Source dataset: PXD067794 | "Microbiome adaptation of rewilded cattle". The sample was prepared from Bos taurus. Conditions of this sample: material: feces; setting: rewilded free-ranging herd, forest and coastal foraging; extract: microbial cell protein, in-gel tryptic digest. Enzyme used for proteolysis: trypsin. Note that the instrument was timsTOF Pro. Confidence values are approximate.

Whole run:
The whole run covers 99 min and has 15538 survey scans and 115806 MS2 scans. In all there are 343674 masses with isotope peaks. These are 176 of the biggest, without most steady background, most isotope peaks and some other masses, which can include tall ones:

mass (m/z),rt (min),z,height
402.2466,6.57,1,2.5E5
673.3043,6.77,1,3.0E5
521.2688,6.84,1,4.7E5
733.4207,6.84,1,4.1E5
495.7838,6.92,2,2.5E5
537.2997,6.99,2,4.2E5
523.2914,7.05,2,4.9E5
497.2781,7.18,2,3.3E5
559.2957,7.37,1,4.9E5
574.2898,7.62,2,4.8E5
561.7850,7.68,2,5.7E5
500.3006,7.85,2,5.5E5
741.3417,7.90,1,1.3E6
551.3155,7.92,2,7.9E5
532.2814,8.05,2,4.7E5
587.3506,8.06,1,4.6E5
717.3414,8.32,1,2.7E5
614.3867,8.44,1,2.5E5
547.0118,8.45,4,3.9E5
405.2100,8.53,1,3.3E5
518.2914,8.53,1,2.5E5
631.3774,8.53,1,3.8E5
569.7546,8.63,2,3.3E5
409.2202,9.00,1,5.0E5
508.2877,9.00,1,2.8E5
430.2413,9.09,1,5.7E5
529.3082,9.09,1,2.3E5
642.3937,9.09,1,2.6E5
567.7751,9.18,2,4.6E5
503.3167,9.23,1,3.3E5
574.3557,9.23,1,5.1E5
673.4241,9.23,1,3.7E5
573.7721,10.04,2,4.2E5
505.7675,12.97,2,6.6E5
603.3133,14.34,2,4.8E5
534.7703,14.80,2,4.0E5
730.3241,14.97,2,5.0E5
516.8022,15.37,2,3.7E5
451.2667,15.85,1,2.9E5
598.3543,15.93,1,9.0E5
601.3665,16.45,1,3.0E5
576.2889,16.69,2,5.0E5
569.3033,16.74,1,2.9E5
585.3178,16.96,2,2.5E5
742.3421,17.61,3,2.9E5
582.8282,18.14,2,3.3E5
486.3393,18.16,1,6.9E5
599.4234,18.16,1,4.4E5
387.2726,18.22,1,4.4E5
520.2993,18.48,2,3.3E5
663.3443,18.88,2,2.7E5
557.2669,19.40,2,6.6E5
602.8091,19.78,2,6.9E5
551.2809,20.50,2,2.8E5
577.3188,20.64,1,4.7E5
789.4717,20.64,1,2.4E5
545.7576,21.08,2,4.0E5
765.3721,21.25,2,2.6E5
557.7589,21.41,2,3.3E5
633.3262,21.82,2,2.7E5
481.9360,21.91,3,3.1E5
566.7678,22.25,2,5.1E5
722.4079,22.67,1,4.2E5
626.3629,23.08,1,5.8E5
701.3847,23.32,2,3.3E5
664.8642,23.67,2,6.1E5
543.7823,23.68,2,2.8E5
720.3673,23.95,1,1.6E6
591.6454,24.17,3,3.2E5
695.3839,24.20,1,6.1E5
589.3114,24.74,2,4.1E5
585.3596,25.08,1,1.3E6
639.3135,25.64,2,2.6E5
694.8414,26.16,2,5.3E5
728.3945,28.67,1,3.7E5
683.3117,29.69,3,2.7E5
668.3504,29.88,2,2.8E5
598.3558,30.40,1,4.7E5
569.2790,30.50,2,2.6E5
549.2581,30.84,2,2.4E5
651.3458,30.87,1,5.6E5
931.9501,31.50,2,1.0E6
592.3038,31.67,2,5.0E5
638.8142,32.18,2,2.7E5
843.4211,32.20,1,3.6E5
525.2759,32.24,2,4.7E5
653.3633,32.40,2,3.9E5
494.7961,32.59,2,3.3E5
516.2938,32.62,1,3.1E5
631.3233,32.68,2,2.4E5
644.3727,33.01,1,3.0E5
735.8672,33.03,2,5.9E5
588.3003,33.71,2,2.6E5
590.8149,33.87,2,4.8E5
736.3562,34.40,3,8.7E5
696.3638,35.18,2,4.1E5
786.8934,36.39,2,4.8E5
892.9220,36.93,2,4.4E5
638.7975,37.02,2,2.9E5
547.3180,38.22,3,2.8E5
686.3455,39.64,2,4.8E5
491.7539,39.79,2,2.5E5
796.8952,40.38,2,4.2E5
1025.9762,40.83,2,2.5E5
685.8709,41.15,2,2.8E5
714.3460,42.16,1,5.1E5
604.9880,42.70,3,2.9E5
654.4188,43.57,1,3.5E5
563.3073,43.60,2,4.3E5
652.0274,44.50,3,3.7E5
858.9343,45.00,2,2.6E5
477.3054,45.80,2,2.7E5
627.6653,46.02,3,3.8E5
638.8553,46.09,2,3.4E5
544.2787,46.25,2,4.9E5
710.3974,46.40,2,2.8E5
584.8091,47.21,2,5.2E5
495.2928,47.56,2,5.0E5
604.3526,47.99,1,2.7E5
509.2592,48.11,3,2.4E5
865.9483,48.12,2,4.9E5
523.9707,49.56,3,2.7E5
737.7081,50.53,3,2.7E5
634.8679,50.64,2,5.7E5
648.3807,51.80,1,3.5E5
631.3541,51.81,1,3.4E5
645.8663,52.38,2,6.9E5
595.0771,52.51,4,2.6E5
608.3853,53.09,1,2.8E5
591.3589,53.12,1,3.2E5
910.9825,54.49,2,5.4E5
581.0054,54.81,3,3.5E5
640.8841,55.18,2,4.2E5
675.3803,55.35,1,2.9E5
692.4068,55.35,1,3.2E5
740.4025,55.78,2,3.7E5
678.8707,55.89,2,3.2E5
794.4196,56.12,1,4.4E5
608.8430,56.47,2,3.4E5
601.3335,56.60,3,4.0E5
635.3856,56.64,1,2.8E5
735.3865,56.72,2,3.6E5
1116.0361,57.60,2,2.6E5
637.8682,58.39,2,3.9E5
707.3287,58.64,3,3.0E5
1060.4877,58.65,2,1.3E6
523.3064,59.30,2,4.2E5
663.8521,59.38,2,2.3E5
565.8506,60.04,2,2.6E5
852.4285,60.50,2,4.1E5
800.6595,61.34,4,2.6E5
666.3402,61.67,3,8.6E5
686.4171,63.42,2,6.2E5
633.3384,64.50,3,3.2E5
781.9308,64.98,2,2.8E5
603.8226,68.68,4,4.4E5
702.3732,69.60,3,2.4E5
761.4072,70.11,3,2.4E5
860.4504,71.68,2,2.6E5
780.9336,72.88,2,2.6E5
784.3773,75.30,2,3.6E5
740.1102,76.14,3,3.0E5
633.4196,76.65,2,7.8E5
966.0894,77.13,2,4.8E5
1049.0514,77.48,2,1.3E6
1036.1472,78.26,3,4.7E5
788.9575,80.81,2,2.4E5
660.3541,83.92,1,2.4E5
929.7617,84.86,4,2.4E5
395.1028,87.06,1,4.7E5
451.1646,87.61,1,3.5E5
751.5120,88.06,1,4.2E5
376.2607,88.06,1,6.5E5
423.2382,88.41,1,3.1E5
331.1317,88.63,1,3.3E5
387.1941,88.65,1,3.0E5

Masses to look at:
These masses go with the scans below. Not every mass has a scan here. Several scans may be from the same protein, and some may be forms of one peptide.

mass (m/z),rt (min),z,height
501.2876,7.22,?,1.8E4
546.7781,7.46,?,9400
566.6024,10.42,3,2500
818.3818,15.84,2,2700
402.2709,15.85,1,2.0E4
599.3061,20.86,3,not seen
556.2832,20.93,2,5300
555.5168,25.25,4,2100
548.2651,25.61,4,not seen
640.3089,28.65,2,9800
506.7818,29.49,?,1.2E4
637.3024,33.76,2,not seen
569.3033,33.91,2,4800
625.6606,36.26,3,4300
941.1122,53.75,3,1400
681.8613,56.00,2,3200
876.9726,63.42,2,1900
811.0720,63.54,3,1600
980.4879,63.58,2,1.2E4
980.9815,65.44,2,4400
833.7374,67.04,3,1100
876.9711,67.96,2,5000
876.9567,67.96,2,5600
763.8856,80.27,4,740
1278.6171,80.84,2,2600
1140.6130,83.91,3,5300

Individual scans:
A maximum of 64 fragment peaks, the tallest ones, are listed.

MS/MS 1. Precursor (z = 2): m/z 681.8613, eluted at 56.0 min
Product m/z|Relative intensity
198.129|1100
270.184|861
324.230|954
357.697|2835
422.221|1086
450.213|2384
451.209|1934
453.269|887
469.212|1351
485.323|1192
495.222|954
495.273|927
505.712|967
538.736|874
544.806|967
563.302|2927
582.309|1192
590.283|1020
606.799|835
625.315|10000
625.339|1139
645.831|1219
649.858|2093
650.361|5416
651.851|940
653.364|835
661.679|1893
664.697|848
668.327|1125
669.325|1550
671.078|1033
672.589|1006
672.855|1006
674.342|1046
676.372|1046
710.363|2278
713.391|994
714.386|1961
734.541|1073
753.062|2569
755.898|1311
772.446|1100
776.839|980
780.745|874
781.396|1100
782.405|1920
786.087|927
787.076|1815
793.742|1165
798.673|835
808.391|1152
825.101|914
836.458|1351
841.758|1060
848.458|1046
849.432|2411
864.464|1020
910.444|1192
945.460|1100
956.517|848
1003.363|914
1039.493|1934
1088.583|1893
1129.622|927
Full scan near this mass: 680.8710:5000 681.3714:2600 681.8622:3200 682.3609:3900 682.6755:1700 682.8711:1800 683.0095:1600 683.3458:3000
Fragment matches: 450.213 -> y4; 563.302 -> y5; 710.363 -> y6; 781.396 -> y7; 910.444 -> y8; 1039.493 -> y9; 625.315 -> y11++; 324.230 -> b3; 453.269 -> b4; 582.309 -> b5; 653.364 -> b6; 782.405 -> b7-H2O; 649.858 -> parent-CH4SO++; 672.855 -> parent-H2O++
Proposed peptide: LPIQ(+0.98)EAFLGAM(+15.99)R
Chance of being right: 99%
Also possible: none
From: Plasma serine protease inhibitor (SERPINA5, Q9N2I2)

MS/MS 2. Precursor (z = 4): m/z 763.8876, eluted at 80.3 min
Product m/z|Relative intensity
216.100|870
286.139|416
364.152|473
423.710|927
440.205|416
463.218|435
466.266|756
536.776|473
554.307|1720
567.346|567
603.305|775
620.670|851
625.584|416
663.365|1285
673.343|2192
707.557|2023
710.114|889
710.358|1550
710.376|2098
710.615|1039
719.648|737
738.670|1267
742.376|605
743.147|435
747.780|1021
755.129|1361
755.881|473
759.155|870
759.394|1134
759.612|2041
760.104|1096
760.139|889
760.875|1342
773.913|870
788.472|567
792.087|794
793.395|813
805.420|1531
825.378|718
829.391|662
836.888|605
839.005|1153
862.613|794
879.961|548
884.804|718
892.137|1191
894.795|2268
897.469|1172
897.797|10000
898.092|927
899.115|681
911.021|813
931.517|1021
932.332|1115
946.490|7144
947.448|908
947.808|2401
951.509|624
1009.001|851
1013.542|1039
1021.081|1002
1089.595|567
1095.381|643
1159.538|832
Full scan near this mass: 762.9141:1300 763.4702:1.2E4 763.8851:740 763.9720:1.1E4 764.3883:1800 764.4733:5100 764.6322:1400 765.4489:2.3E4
Fragment matches: none
Proposed peptide: none found

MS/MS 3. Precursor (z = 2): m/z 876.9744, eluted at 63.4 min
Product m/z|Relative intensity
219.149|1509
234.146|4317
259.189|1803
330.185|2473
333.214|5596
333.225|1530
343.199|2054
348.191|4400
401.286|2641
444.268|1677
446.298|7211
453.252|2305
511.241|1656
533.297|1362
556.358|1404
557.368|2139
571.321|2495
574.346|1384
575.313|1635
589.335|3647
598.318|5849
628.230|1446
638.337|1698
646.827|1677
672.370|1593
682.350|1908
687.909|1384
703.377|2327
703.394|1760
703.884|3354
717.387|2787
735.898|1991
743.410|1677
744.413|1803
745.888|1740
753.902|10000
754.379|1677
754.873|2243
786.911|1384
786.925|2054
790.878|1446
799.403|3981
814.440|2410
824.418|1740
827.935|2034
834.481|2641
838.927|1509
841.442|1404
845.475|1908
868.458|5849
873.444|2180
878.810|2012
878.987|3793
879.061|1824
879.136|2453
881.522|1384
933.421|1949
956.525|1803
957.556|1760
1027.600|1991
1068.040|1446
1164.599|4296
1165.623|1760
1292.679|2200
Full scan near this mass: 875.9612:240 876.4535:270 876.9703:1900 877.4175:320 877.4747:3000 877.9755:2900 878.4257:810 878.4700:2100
Fragment matches: 234.146 -> y2; 333.214 -> y3; 446.298 -> y4; 574.346 -> y5; 834.481 -> y7; 1164.599 -> y9; 1292.679 -> y10; 646.827 -> y10++; 703.377 -> y11++; 753.902 -> y12++; 348.191 -> b3; 589.335 -> b5; 717.387 -> b6; 330.185 -> b3-H2O; 571.321 -> b5-H2O; 219.149 -> a2; 868.458 -> parent-NH3++; 343.199 -> internal TLQ; 703.884 -> y11++ isotope
Proposed peptide: FVTLQQW(+15.99)M(+15.99)LQLVSK
Chance of being right: 90%
Also possible: none
From: ATP synthase F(0) complex subunit a (MT-ATP6, P00847)

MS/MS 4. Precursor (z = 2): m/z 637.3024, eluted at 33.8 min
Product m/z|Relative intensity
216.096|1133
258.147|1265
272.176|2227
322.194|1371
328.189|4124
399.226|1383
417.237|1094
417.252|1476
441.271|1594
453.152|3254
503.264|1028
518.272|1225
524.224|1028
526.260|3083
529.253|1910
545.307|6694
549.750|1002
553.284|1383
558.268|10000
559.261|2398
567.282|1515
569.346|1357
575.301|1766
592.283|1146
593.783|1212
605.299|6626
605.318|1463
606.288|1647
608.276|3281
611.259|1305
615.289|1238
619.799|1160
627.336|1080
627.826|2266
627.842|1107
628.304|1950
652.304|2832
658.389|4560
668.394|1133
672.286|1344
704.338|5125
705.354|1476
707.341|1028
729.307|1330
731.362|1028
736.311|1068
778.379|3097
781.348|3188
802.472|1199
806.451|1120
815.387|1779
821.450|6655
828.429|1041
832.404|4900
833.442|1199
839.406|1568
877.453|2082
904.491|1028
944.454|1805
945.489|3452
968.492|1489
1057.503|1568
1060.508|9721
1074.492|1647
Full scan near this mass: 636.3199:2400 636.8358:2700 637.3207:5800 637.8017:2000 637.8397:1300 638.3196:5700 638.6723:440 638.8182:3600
Fragment matches: 417.252 -> y3; 545.307 -> y4; 658.389 -> y5; 821.450 -> y6; 968.492 -> y7; 558.268 -> y8++; 593.783 -> y9++; 453.152 -> b4; 729.307 -> b6; 904.491 -> y7-CH4SO; 549.750 -> y8-NH3++; 628.304 -> parent-H2O++
Proposed peptide: SAM(+15.99)M(+15.99)YIQELR
Chance of being right: 99%
Also possible: none
From: Diaphanous related formin 1 (DIAPH1, A0ABI0NVG4)

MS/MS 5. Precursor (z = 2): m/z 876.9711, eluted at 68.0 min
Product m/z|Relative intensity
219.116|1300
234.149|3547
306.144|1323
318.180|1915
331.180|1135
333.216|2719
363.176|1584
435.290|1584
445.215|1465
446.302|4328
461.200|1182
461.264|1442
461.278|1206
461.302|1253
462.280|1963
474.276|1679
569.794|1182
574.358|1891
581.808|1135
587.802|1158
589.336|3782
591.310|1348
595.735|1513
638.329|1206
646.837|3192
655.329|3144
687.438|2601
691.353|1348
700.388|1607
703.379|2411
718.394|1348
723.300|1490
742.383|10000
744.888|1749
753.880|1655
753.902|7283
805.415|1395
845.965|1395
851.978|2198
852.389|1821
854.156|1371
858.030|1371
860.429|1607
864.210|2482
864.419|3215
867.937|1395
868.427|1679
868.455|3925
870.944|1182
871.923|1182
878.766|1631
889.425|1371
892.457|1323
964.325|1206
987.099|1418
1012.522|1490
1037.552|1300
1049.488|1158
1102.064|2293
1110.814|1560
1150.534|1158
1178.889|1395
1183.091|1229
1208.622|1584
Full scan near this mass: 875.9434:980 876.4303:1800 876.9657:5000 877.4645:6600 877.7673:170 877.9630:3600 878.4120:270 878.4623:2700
Same precursor as scan 3, but 5 min later. A modification may sit on another residue here, which would move the fragments between the two sites. Recurring here: scan 3's b5, y2, y3, y4, y5, y10++, y11++ and y12++.
Fragment matches: 234.149 -> y2; 333.216 -> y3; 446.302 -> y4; 574.358 -> y5; 687.438 -> y6; 646.837 -> y10++; 703.379 -> y11++; 753.902 -> y12++; 461.278 -> b4; 589.336 -> b5; 638.329 -> y10-NH3++; 744.888 -> y12-H2O++; 1049.488 -> b8-NH3; 868.455 -> parent-NH3++
Proposed peptide: FVTLQQWM(+31.99)LQLVSK
Chance of being right: 55%
Also possible: FVTLQQW(+31.99)MLQLVSK (35%)
These differ only in where the modification sits.
From: ATP synthase F(0) complex subunit a (MT-ATP6, P00847)

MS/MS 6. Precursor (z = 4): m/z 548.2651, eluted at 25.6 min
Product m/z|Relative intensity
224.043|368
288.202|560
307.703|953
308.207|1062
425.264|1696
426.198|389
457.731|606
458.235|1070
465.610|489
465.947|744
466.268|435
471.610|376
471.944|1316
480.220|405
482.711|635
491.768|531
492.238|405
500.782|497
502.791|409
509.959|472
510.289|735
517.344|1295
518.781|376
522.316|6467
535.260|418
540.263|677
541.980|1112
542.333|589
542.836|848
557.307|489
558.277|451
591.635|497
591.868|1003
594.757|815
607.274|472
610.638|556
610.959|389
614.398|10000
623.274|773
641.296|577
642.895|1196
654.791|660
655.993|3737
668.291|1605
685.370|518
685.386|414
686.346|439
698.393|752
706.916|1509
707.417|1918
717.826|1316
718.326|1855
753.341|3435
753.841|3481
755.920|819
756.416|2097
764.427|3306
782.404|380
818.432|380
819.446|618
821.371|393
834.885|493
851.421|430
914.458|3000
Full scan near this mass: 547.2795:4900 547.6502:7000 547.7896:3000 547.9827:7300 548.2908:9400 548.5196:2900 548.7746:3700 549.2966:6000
Fragment matches: 288.202 -> y2; 425.264 -> y3; 522.316 -> y4; 685.386 -> y5; 756.416 -> y6; 655.993 -> y16+++; 594.757 -> b10++; 668.291 -> b11++; 717.826 -> b12++; 753.341 -> b13++; 834.885 -> b14++; 718.326 -> b12++ isotope; 753.841 -> b13++ isotope
Proposed peptide: SHHGEEERPEFVAYPHLR
Chance of being right: 90%
Also possible: none
From: Cytochrome c oxidase subunit 6A1, mitochondrial (COX6A1, P13182)

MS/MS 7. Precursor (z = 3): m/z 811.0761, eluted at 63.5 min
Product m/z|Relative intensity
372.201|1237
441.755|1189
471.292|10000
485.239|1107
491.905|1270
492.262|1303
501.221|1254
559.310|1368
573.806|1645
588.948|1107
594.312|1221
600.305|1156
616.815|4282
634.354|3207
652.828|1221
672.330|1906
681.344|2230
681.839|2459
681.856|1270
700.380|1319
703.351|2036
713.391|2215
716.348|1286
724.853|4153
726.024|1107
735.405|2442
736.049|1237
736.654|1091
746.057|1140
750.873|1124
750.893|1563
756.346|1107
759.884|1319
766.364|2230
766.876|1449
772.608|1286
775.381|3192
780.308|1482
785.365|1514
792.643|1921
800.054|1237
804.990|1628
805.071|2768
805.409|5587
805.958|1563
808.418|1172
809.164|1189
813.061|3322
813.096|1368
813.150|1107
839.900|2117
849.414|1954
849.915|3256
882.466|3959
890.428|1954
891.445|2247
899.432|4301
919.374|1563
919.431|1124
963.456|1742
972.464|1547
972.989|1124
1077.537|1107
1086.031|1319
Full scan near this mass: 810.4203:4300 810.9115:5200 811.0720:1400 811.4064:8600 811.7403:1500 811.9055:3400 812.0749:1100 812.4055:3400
Fragment matches: 471.292 -> y4; 634.354 -> y5; 735.405 -> y6; 882.466 -> y7; 492.262 -> y8++; 600.305 -> y10++; 713.391 -> b6; 616.815 -> b11++; 681.344 -> b12++; 724.853 -> b13++; 775.381 -> b14++; 899.432 -> b16++; 1086.031 -> b19++; 672.330 -> b12-H2O++; 716.348 -> b13-NH3++; 766.364 -> b14-H2O++; 839.900 -> b15-H2O++; 890.428 -> b16-H2O++; 805.071 -> parent-H2O+++; 681.839 -> b12++ isotope; 805.409 -> parent-H2O+++ isotope
Proposed peptide: SNIRIEN(+0.98)GFLSESTFTYPLNK
Chance of being right: 80%
Also possible: none
From: Complement factor H (CFH, Q28085), if the peptide is right

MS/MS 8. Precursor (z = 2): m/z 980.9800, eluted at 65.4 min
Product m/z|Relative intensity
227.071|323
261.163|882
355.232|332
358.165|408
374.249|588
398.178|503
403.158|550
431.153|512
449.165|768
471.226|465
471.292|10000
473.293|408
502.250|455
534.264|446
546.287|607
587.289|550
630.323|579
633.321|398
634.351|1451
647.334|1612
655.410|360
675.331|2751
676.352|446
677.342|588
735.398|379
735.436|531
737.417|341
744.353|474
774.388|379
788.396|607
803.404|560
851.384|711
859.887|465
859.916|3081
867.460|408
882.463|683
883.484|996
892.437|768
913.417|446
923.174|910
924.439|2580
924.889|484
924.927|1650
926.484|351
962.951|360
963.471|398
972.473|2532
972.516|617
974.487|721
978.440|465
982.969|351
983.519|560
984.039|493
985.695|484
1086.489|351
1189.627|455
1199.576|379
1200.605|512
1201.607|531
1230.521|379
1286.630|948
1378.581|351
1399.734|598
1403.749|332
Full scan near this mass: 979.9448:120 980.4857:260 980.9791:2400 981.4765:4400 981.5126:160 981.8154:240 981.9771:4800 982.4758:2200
Fragment matches: 471.292 -> y4; 634.351 -> y5; 735.398 -> y6; 882.463 -> y7; 983.519 -> y8; 1199.576 -> y10; 1286.630 -> y11; 1399.734 -> y12; 859.916 -> y15++; 924.439 -> y16++; 358.165 -> b3; 675.331 -> b6; 978.440 -> b9; 744.353 -> b7-H2O; 647.334 -> a6; 972.473 -> parent-NH3++; 449.165 -> internal EN(+0.98)GF
Proposed peptide: IEN(+0.98)GFLSESTFTYPLNK
Chance of being right: 95%
Also possible: none
From: Complement factor H (CFH, Q28085)

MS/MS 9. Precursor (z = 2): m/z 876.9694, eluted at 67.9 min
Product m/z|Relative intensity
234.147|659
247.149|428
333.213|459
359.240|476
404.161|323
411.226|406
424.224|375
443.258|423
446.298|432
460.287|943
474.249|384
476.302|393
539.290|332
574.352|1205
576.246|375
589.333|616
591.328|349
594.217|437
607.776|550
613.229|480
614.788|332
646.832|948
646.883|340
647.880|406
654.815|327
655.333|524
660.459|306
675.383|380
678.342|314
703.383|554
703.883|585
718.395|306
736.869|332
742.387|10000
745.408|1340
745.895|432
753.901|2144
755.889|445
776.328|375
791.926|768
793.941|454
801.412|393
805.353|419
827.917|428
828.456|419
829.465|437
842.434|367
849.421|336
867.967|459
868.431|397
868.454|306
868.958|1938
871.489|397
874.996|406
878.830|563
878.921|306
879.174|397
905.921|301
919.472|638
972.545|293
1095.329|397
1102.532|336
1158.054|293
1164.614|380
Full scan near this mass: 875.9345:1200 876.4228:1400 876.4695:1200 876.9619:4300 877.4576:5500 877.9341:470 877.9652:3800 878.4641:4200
Same precursor as scan 3, but 4 min later. The peaks in common include scan 3's y2, y3, y4, y5, y9, y10++, y11++ and y12++.
Fragment matches: 234.147 -> y2; 333.213 -> y3; 446.298 -> y4; 574.352 -> y5; 1164.614 -> y9; 646.832 -> y10++; 703.383 -> y11++; 753.901 -> y12++; 247.149 -> b2; 589.333 -> b5; 919.472 -> b7; 443.258 -> b4-H2O; 867.967 -> parent-H2O++; 868.454 -> parent-NH3++; 703.883 -> y11++ isotope
Proposed peptide: FVTLQQW(+15.99)M(+15.99)LQLVSK
Chance of being right: 65%
Also possible: none
From: ATP synthase F(0) complex subunit a (MT-ATP6, P00847), if the peptide is right

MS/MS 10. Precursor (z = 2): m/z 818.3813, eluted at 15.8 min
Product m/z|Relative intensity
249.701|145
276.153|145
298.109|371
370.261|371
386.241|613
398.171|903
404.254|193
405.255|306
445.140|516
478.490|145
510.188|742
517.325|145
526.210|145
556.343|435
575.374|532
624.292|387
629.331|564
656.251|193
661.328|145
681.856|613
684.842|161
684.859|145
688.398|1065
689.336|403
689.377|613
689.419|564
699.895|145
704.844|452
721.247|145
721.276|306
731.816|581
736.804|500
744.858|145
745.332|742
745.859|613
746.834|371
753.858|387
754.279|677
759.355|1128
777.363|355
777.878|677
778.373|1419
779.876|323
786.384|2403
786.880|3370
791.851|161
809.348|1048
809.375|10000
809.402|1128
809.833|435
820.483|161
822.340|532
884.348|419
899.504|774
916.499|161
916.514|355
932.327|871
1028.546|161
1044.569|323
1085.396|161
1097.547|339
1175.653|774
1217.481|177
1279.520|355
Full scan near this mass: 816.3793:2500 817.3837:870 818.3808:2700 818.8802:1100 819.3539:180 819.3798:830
Fragment matches: 276.153 -> y2; 404.254 -> y3; 517.325 -> y4; 688.398 -> y6; 916.514 -> y8; 1044.569 -> y9; 753.858 -> y13++; 745.332 -> b13++; 386.241 -> y3-H2O; 556.343 -> y5-H2O; 744.858 -> y13-H2O++; 298.109 -> b3-H2O; 445.140 -> b4-H2O; 656.251 -> b6-CH4SO; 736.804 -> b13-NH3++; 786.384 -> parent-CH4SO++; 809.375 -> parent-H2O++; 786.880 -> parent-CH4SO++ isotope
Proposed peptide: EGEM(+15.99)EQVENGLKEK
Chance of being right: 99%
Also possible: none
From: Plasma serine protease inhibitor (SERPINA5, Q9N2I2)

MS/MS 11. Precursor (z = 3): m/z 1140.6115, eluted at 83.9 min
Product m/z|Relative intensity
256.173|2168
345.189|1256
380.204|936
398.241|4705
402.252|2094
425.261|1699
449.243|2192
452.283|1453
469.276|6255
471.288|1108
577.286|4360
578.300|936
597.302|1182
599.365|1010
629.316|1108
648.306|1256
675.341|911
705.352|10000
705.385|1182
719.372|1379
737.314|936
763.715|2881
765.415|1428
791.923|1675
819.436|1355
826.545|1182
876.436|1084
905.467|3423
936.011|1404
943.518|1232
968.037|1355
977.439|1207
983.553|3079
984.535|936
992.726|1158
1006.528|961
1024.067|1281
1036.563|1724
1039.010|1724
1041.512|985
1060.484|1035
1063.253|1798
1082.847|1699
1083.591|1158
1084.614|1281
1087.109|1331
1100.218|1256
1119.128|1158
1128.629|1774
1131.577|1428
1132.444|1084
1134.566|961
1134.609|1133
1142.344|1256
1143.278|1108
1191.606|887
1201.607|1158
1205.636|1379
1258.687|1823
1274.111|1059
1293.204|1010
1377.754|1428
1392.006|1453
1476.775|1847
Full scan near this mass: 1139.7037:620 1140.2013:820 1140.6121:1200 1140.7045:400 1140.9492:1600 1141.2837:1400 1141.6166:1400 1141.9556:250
Fragment matches: 449.243 -> y4; 577.286 -> y5; 705.352 -> y7; 905.467 -> y9; 1024.067 -> y20++; 398.241 -> b5; 469.276 -> b6; 765.415 -> b9; 1205.636 -> y23-H2O++; 1134.609 -> parent-H2O+++
Proposed peptide: ALAAAAPAQNIFFSPLSITVSLAM(+15.99)LSLGAQSNTK
Chance of being right: 60%
Also possible: none
From: Plasma serine protease inhibitor (SERPINA5, Q9N2I2), if the peptide is right

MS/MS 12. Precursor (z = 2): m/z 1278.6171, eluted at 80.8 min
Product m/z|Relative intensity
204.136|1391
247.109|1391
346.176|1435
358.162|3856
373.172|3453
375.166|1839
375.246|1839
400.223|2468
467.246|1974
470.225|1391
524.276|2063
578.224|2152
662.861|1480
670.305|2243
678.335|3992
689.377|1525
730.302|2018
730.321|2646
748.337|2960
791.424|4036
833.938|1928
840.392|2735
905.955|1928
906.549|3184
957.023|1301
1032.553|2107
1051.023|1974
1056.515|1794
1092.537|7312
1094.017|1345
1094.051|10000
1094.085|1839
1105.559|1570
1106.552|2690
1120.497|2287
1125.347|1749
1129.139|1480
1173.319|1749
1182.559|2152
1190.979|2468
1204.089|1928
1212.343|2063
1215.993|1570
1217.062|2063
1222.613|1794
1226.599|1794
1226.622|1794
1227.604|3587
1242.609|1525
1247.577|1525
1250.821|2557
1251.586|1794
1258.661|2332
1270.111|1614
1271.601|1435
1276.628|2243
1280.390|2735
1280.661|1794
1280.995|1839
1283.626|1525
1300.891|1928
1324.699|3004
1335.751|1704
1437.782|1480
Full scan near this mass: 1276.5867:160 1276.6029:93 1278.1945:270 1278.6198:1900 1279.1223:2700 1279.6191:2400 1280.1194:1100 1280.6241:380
Fragment matches: 791.424 -> y7; 1092.537 -> y18++; 373.172 -> b4; 470.225 -> b5; 730.302 -> b7-NH3; 1270.111 -> parent-NH3++
Proposed peptide: GSDIPYNPFFYSYTLLTDSSIR
Chance of being right: 60%
Also possible: none
From: Xaa-Pro aminopeptidase 2 (XPNPEP2, E1B735), if the peptide is right

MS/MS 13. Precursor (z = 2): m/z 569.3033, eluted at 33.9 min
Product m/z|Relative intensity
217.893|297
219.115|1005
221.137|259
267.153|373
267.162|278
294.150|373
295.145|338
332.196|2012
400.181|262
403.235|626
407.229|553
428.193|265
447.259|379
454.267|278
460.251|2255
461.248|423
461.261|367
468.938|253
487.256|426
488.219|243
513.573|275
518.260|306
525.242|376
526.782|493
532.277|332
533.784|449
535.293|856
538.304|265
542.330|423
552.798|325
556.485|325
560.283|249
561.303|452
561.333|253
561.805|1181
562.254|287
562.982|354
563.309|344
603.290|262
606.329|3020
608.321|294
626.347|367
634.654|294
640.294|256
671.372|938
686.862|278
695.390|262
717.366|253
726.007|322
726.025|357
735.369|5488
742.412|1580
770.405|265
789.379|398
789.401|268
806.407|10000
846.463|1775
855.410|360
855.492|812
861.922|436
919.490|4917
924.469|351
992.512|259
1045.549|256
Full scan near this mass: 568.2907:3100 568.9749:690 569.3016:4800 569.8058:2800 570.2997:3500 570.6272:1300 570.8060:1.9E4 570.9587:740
Fragment matches: 294.150 -> y2; 407.229 -> y3; 535.293 -> y4; 606.329 -> y5; 735.369 -> y6; 806.407 -> y7; 919.490 -> y8; 460.251 -> y8++; 533.784 -> y9++; 219.115 -> b2; 332.196 -> b3; 403.235 -> b4; 532.277 -> b5; 518.260 -> y4-NH3; 542.330 -> y5-CH4SO; 671.372 -> y6-CH4SO; 717.366 -> y6-H2O; 742.412 -> y7-CH4SO; 789.379 -> y7-NH3; 855.492 -> y8-CH4SO; 400.181 -> internal AEAQ
Proposed peptide: AFLAEAQIM(+15.99)K
Chance of being right: 99%
Also possible: none
From: Tyrosine-protein kinase (FGR, A5PKG9)

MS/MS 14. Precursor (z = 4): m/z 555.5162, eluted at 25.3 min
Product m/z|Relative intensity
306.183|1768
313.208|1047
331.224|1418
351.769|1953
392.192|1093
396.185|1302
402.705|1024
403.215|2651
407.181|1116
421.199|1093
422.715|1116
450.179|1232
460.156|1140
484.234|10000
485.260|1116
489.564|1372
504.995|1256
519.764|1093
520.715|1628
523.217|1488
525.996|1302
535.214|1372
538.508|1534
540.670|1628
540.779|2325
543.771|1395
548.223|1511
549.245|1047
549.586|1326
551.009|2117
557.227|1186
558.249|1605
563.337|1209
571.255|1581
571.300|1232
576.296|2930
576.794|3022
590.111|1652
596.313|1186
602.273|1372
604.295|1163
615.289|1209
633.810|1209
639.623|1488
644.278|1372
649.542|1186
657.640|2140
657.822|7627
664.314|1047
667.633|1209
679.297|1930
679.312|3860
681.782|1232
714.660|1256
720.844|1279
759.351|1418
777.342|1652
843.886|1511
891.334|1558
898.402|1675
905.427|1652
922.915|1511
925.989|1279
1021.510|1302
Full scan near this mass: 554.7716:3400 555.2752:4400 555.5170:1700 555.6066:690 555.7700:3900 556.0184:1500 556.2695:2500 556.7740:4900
Fragment matches: 331.224 -> y2; 402.705 -> y7++; 484.234 -> y8++; 540.779 -> y9++; 576.296 -> y10++; 657.822 -> y11++; 313.208 -> y2-H2O; 571.300 -> y5-NH3; 551.009 -> parent-H2O++++; 576.794 -> y10++ isotope
Proposed peptide: ALKENM(+15.99)SDYAIYDTAADRR
Chance of being right: 90%
Also possible: none
From: Interferon stimulated exonuclease 20 (ISG20, E1BNM5)

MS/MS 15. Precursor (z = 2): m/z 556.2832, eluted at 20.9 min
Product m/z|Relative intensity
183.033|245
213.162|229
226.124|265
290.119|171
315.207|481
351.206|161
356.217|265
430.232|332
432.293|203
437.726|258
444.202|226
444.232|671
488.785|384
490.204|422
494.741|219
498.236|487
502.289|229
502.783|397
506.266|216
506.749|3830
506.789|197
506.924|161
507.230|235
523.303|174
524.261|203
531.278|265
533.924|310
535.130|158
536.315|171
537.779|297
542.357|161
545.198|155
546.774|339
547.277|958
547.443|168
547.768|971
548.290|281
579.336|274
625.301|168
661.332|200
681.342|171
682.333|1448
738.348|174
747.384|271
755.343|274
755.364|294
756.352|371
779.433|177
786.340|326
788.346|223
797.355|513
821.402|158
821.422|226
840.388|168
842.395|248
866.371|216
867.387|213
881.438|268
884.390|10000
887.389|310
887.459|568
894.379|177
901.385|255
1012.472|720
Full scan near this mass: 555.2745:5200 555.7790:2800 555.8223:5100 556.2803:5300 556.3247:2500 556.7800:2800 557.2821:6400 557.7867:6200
Fragment matches: 524.261 -> y3; 625.301 -> y4; 682.333 -> y5; 797.355 -> y6; 884.390 -> y7; 1012.472 -> y8; 506.749 -> y8++; 315.207 -> b3; 430.232 -> b4; 507.230 -> y3-NH3; 866.371 -> y7-H2O; 498.236 -> y8-NH3++; 547.277 -> parent-H2O++; 547.768 -> parent-NH3++
Proposed peptide: VKSDGTW(+15.99)FR
Chance of being right: 70%
Also possible: none
From: Complement factor H (CFH, Q28085), if the peptide is right

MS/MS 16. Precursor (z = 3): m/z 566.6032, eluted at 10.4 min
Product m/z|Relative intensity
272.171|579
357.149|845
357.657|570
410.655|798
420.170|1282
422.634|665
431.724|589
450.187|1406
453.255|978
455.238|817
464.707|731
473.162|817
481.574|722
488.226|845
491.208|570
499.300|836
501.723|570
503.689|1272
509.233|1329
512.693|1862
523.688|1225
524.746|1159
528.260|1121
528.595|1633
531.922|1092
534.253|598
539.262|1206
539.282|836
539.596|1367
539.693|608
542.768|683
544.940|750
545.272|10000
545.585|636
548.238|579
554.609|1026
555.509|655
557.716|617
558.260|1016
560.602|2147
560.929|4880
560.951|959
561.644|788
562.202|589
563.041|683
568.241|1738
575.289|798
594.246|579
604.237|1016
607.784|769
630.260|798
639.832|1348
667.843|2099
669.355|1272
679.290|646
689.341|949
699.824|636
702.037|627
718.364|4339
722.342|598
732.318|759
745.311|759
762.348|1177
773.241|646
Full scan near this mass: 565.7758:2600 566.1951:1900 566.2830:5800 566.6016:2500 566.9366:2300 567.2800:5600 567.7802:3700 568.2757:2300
Fragment matches: 499.300 -> y5; 453.255 -> y8++; 575.289 -> y10++; 667.843 -> y12++; 718.364 -> y13++; 528.260 -> y14+++; 762.348 -> b14++; 545.272 -> parent-CH4SO+++; 560.602 -> parent-H2O+++; 560.929 -> parent-NH3+++; 528.595 -> y14+++ isotope
Proposed peptide: DM(+15.99)TGKEDSYRGPAVR
Chance of being right: 90%
Also possible: none
From: Coatomer subunit gamma-1 (COPG1, P53620)

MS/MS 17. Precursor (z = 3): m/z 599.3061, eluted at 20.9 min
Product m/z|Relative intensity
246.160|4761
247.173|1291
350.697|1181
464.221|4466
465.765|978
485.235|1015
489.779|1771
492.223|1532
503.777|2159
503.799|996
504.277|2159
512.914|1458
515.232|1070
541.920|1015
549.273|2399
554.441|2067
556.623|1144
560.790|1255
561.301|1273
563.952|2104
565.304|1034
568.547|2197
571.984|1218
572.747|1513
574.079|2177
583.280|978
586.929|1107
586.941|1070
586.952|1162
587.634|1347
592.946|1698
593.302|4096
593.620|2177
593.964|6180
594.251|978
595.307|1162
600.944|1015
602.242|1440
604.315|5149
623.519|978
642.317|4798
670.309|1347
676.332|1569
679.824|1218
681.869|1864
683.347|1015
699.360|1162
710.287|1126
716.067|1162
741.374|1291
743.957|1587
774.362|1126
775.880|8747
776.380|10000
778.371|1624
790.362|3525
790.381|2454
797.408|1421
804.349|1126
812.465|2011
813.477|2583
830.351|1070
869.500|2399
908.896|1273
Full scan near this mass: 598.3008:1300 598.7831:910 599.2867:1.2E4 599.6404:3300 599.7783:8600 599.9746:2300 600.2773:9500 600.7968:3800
Fragment matches: 246.160 -> y2; 676.332 -> y6; 790.362 -> y7; 464.221 -> y8++; 549.273 -> y10++; 642.317 -> y12++; 812.465 -> b7; 869.500 -> b8; 503.777 -> b9++; 560.790 -> b10++; 604.315 -> b11++; 775.880 -> b14++; 583.280 -> b5-NH3; 595.307 -> b11-H2O++; 593.302 -> parent-H2O+++; 593.620 -> parent-NH3+++; 504.277 -> b9++ isotope; 776.380 -> b14++ isotope
Proposed peptide: RIQDSVLGHNSVEDAR
Chance of being right: 99%
Also possible: none
From: Interferon stimulated exonuclease 20 (ISG20, E1BNM5)

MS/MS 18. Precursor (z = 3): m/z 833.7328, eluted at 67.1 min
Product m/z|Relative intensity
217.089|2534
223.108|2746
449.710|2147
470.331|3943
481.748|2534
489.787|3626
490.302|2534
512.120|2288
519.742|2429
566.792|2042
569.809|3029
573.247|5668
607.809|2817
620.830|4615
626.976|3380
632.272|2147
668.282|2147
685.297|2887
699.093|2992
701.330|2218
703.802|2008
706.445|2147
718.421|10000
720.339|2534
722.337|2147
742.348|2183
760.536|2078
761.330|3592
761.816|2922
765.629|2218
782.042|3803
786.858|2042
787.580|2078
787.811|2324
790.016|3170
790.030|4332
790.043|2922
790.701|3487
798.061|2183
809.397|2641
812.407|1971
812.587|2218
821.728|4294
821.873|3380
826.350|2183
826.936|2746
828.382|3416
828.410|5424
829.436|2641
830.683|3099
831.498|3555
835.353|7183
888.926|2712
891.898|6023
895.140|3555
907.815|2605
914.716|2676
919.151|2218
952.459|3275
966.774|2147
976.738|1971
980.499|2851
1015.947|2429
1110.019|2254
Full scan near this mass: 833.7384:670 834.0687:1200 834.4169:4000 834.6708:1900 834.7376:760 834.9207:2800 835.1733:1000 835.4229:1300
Fragment matches: 470.331 -> y4; 718.421 -> y6; 831.498 -> y7; 489.787 -> y8++; 620.830 -> y10++; 685.297 -> b6; 573.247 -> b10++; 703.802 -> b12++; 826.350 -> b14-NH3++
Proposed peptide: TLHEGM(+15.99)PEAYNFDFITM(+15.99)KPIL
Chance of being right: 90%
Also possible: none
From: Phospholipase B-like 1 (PLBD1, Q9GL30)

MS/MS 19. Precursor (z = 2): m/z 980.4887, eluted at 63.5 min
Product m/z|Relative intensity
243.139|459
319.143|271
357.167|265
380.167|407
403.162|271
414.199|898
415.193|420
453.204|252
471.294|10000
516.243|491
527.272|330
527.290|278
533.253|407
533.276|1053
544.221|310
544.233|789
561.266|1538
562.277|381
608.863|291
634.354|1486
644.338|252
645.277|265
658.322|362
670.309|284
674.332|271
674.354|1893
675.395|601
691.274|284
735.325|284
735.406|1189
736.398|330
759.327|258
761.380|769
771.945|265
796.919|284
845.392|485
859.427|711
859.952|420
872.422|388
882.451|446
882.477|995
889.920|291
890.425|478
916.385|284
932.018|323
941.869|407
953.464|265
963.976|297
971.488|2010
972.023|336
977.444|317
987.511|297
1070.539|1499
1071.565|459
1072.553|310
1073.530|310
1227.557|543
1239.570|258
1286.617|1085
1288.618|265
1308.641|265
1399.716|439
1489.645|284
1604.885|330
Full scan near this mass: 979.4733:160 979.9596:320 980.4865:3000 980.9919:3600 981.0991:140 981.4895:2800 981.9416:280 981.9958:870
Against scan 8, this peptide measures about 0.98 Da lighter. Shared peaks include scan 8's y4, y5, y6, y7, y11 and y12. Moved by the same mass, divided by the ion's charge: scan 8's b6 to 674.354, b9 to 977.444, y15++ to 859.427.
Fragment matches: 471.294 -> y4; 634.354 -> y5; 735.406 -> y6; 882.477 -> y7; 1070.539 -> y9; 1286.617 -> y11; 1399.716 -> y12; 859.427 -> y15++; 414.199 -> b4; 561.266 -> b5; 674.354 -> b6; 761.380 -> b7; 890.425 -> b8; 977.444 -> b9; 527.272 -> y9-NH3++; 544.233 -> b5-NH3; 872.422 -> b8-H2O; 533.276 -> a5; 971.488 -> parent-H2O++; 319.143 -> internal NGF
Proposed peptide: IENGFLSESTFTYPLNK
Chance of being right: 99%
Also possible: none
From: Complement factor H (CFH, Q28085)

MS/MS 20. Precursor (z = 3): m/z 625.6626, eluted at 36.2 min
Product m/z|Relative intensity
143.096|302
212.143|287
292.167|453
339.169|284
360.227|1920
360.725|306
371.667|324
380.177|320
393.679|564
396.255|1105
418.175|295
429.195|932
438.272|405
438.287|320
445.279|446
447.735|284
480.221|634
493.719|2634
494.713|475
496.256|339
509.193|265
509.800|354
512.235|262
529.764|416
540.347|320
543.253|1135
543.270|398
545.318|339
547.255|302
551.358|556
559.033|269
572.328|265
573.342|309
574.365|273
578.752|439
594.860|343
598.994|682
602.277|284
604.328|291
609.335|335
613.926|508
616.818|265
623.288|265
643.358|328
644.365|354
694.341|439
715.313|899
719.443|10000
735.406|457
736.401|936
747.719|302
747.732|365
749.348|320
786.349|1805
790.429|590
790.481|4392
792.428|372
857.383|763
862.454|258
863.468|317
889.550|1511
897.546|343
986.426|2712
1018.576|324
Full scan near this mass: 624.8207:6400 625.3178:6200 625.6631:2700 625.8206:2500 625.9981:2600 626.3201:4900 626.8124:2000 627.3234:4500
Fragment matches: 1018.576 -> y9; 786.349 -> b8; 393.679 -> b8++; 857.383 -> b9; 429.195 -> b9++; 986.426 -> b10; 493.719 -> b10++; 715.313 -> b14-NH3++
Proposed peptide: ASKSPEEGAETPVYLALL
Chance of being right: 45%
Also possible: none
From: Carbonyl reductase [NADPH] 1 (CBR1, Q3SZD7), if the peptide is right

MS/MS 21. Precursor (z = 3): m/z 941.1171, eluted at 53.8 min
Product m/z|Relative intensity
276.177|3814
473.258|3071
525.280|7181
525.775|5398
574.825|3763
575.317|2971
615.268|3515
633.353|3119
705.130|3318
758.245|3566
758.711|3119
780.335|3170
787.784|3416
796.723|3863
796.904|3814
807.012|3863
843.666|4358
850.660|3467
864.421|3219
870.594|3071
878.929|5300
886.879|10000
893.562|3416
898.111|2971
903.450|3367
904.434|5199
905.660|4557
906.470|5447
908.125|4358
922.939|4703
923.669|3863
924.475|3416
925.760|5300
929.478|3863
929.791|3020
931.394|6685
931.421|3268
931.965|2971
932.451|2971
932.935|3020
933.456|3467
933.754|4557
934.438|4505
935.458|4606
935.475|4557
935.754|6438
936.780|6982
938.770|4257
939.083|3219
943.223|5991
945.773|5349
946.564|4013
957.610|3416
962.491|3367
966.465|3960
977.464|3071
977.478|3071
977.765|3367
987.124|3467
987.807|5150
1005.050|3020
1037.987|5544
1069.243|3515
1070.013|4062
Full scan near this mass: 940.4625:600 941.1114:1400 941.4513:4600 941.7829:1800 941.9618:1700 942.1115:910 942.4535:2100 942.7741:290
Fragment matches: none
Proposed peptide: unidentified

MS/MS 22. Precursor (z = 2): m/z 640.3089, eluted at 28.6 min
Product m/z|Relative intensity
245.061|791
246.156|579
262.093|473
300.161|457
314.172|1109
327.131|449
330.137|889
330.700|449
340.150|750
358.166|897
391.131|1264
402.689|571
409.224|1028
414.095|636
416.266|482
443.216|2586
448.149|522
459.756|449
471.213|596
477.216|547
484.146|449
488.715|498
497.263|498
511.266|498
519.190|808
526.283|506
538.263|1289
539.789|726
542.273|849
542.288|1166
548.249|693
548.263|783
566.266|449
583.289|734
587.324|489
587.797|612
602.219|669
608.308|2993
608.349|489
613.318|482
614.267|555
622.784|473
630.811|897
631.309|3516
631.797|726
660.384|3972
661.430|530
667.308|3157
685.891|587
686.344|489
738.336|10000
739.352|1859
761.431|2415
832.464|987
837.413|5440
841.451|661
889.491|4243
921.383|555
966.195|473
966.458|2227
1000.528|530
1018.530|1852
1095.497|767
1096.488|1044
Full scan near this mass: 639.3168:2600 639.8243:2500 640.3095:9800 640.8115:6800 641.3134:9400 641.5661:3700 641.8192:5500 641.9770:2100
Fragment matches: 246.156 -> y2; 416.266 -> y4; 660.384 -> y6; 330.700 -> y6++; 761.431 -> y7; 832.464 -> y8; 889.491 -> y9; 1018.530 -> y10; 583.289 -> y11++; 391.131 -> b3; 448.149 -> b4; 519.190 -> b5; 1000.528 -> y10-H2O; 245.061 -> b2-NH3; 327.131 -> b3-CH4SO; 602.219 -> b6-H2O; 608.308 -> parent-CH4SO++; 631.309 -> parent-H2O++; 631.797 -> parent-NH3++
Proposed peptide: NM(+15.99)EGATPFAVAR
Chance of being right: 99%
Also possible: none
From: Interferon stimulated exonuclease 20 (ISG20, E1BNM5)

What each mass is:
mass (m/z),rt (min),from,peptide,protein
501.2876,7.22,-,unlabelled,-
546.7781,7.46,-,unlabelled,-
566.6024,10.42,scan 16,DM(+15.99)TGKEDSYRGPAVR,COPG1
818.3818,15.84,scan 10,EGEM(+15.99)EQVENGLKEK,SERPINA5
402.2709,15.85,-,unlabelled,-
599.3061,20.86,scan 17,RIQDSVLGHNSVEDAR,ISG20
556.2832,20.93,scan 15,VKSDGTW(+15.99)FR (uncertain),"CFH, if the peptide is right"
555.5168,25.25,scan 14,ALKENM(+15.99)SDYAIYDTAADRR,ISG20
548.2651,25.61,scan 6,SHHGEEERPEFVAYPHLR,COX6A1
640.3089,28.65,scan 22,NM(+15.99)EGATPFAVAR,ISG20
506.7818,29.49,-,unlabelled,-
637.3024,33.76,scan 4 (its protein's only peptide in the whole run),SAM(+15.99)M(+15.99)YIQELR,DIAPH1 (rests on one peptide)
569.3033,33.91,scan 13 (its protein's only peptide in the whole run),AFLAEAQIM(+15.99)K,FGR (rests on one peptide)
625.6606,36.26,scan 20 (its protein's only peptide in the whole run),ASKSPEEGAETPVYLALL (only a guess),"CBR1, if the peptide is right (rests on one peptide)"
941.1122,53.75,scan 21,unlabelled,-
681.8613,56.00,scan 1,LPIQ(+0.98)EAFLGAM(+15.99)R,SERPINA5
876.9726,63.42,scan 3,FVTLQQW(+15.99)M(+15.99)LQLVSK,MT-ATP6
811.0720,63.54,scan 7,SNIRIEN(+0.98)GFLSESTFTYPLNK (uncertain),"CFH, if the peptide is right"
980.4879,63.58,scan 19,IENGFLSESTFTYPLNK,CFH
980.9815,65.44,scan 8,IEN(+0.98)GFLSESTFTYPLNK,CFH
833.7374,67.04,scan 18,TLHEGM(+15.99)PEAYNFDFITM(+15.99)KPIL,PLBD1
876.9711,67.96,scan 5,FVTLQQWM(+31.99)LQLVSK (site uncertain),MT-ATP6
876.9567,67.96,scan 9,FVTLQQW(+15.99)M(+15.99)LQLVSK (uncertain),"MT-ATP6, if the peptide is right"
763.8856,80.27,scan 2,unlabelled,-
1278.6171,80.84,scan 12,GSDIPYNPFFYSYTLLTDSSIR (uncertain),"XPNPEP2, if the peptide is right"
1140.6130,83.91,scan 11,ALAAAAPAQNIFFSPLSITVSLAM(+15.99)LSLGAQSNTK (uncertain),"SERPINA5, if the peptide is right"

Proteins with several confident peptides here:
- Scans 1 and 10: 2 peptides of Plasma serine protease inhibitor (SERPINA5, Q9N2I2). These scans cover residues 135-146 and 268-281 of its 404 residues. Scan 11 may belong here too.
- Scans 14, 17 and 22: 3 peptides of Interferon stimulated exonuclease 20 (ISG20, E1BNM5). These scans cover residues 63-74, 97-115 and 141-156 of its 171 residues.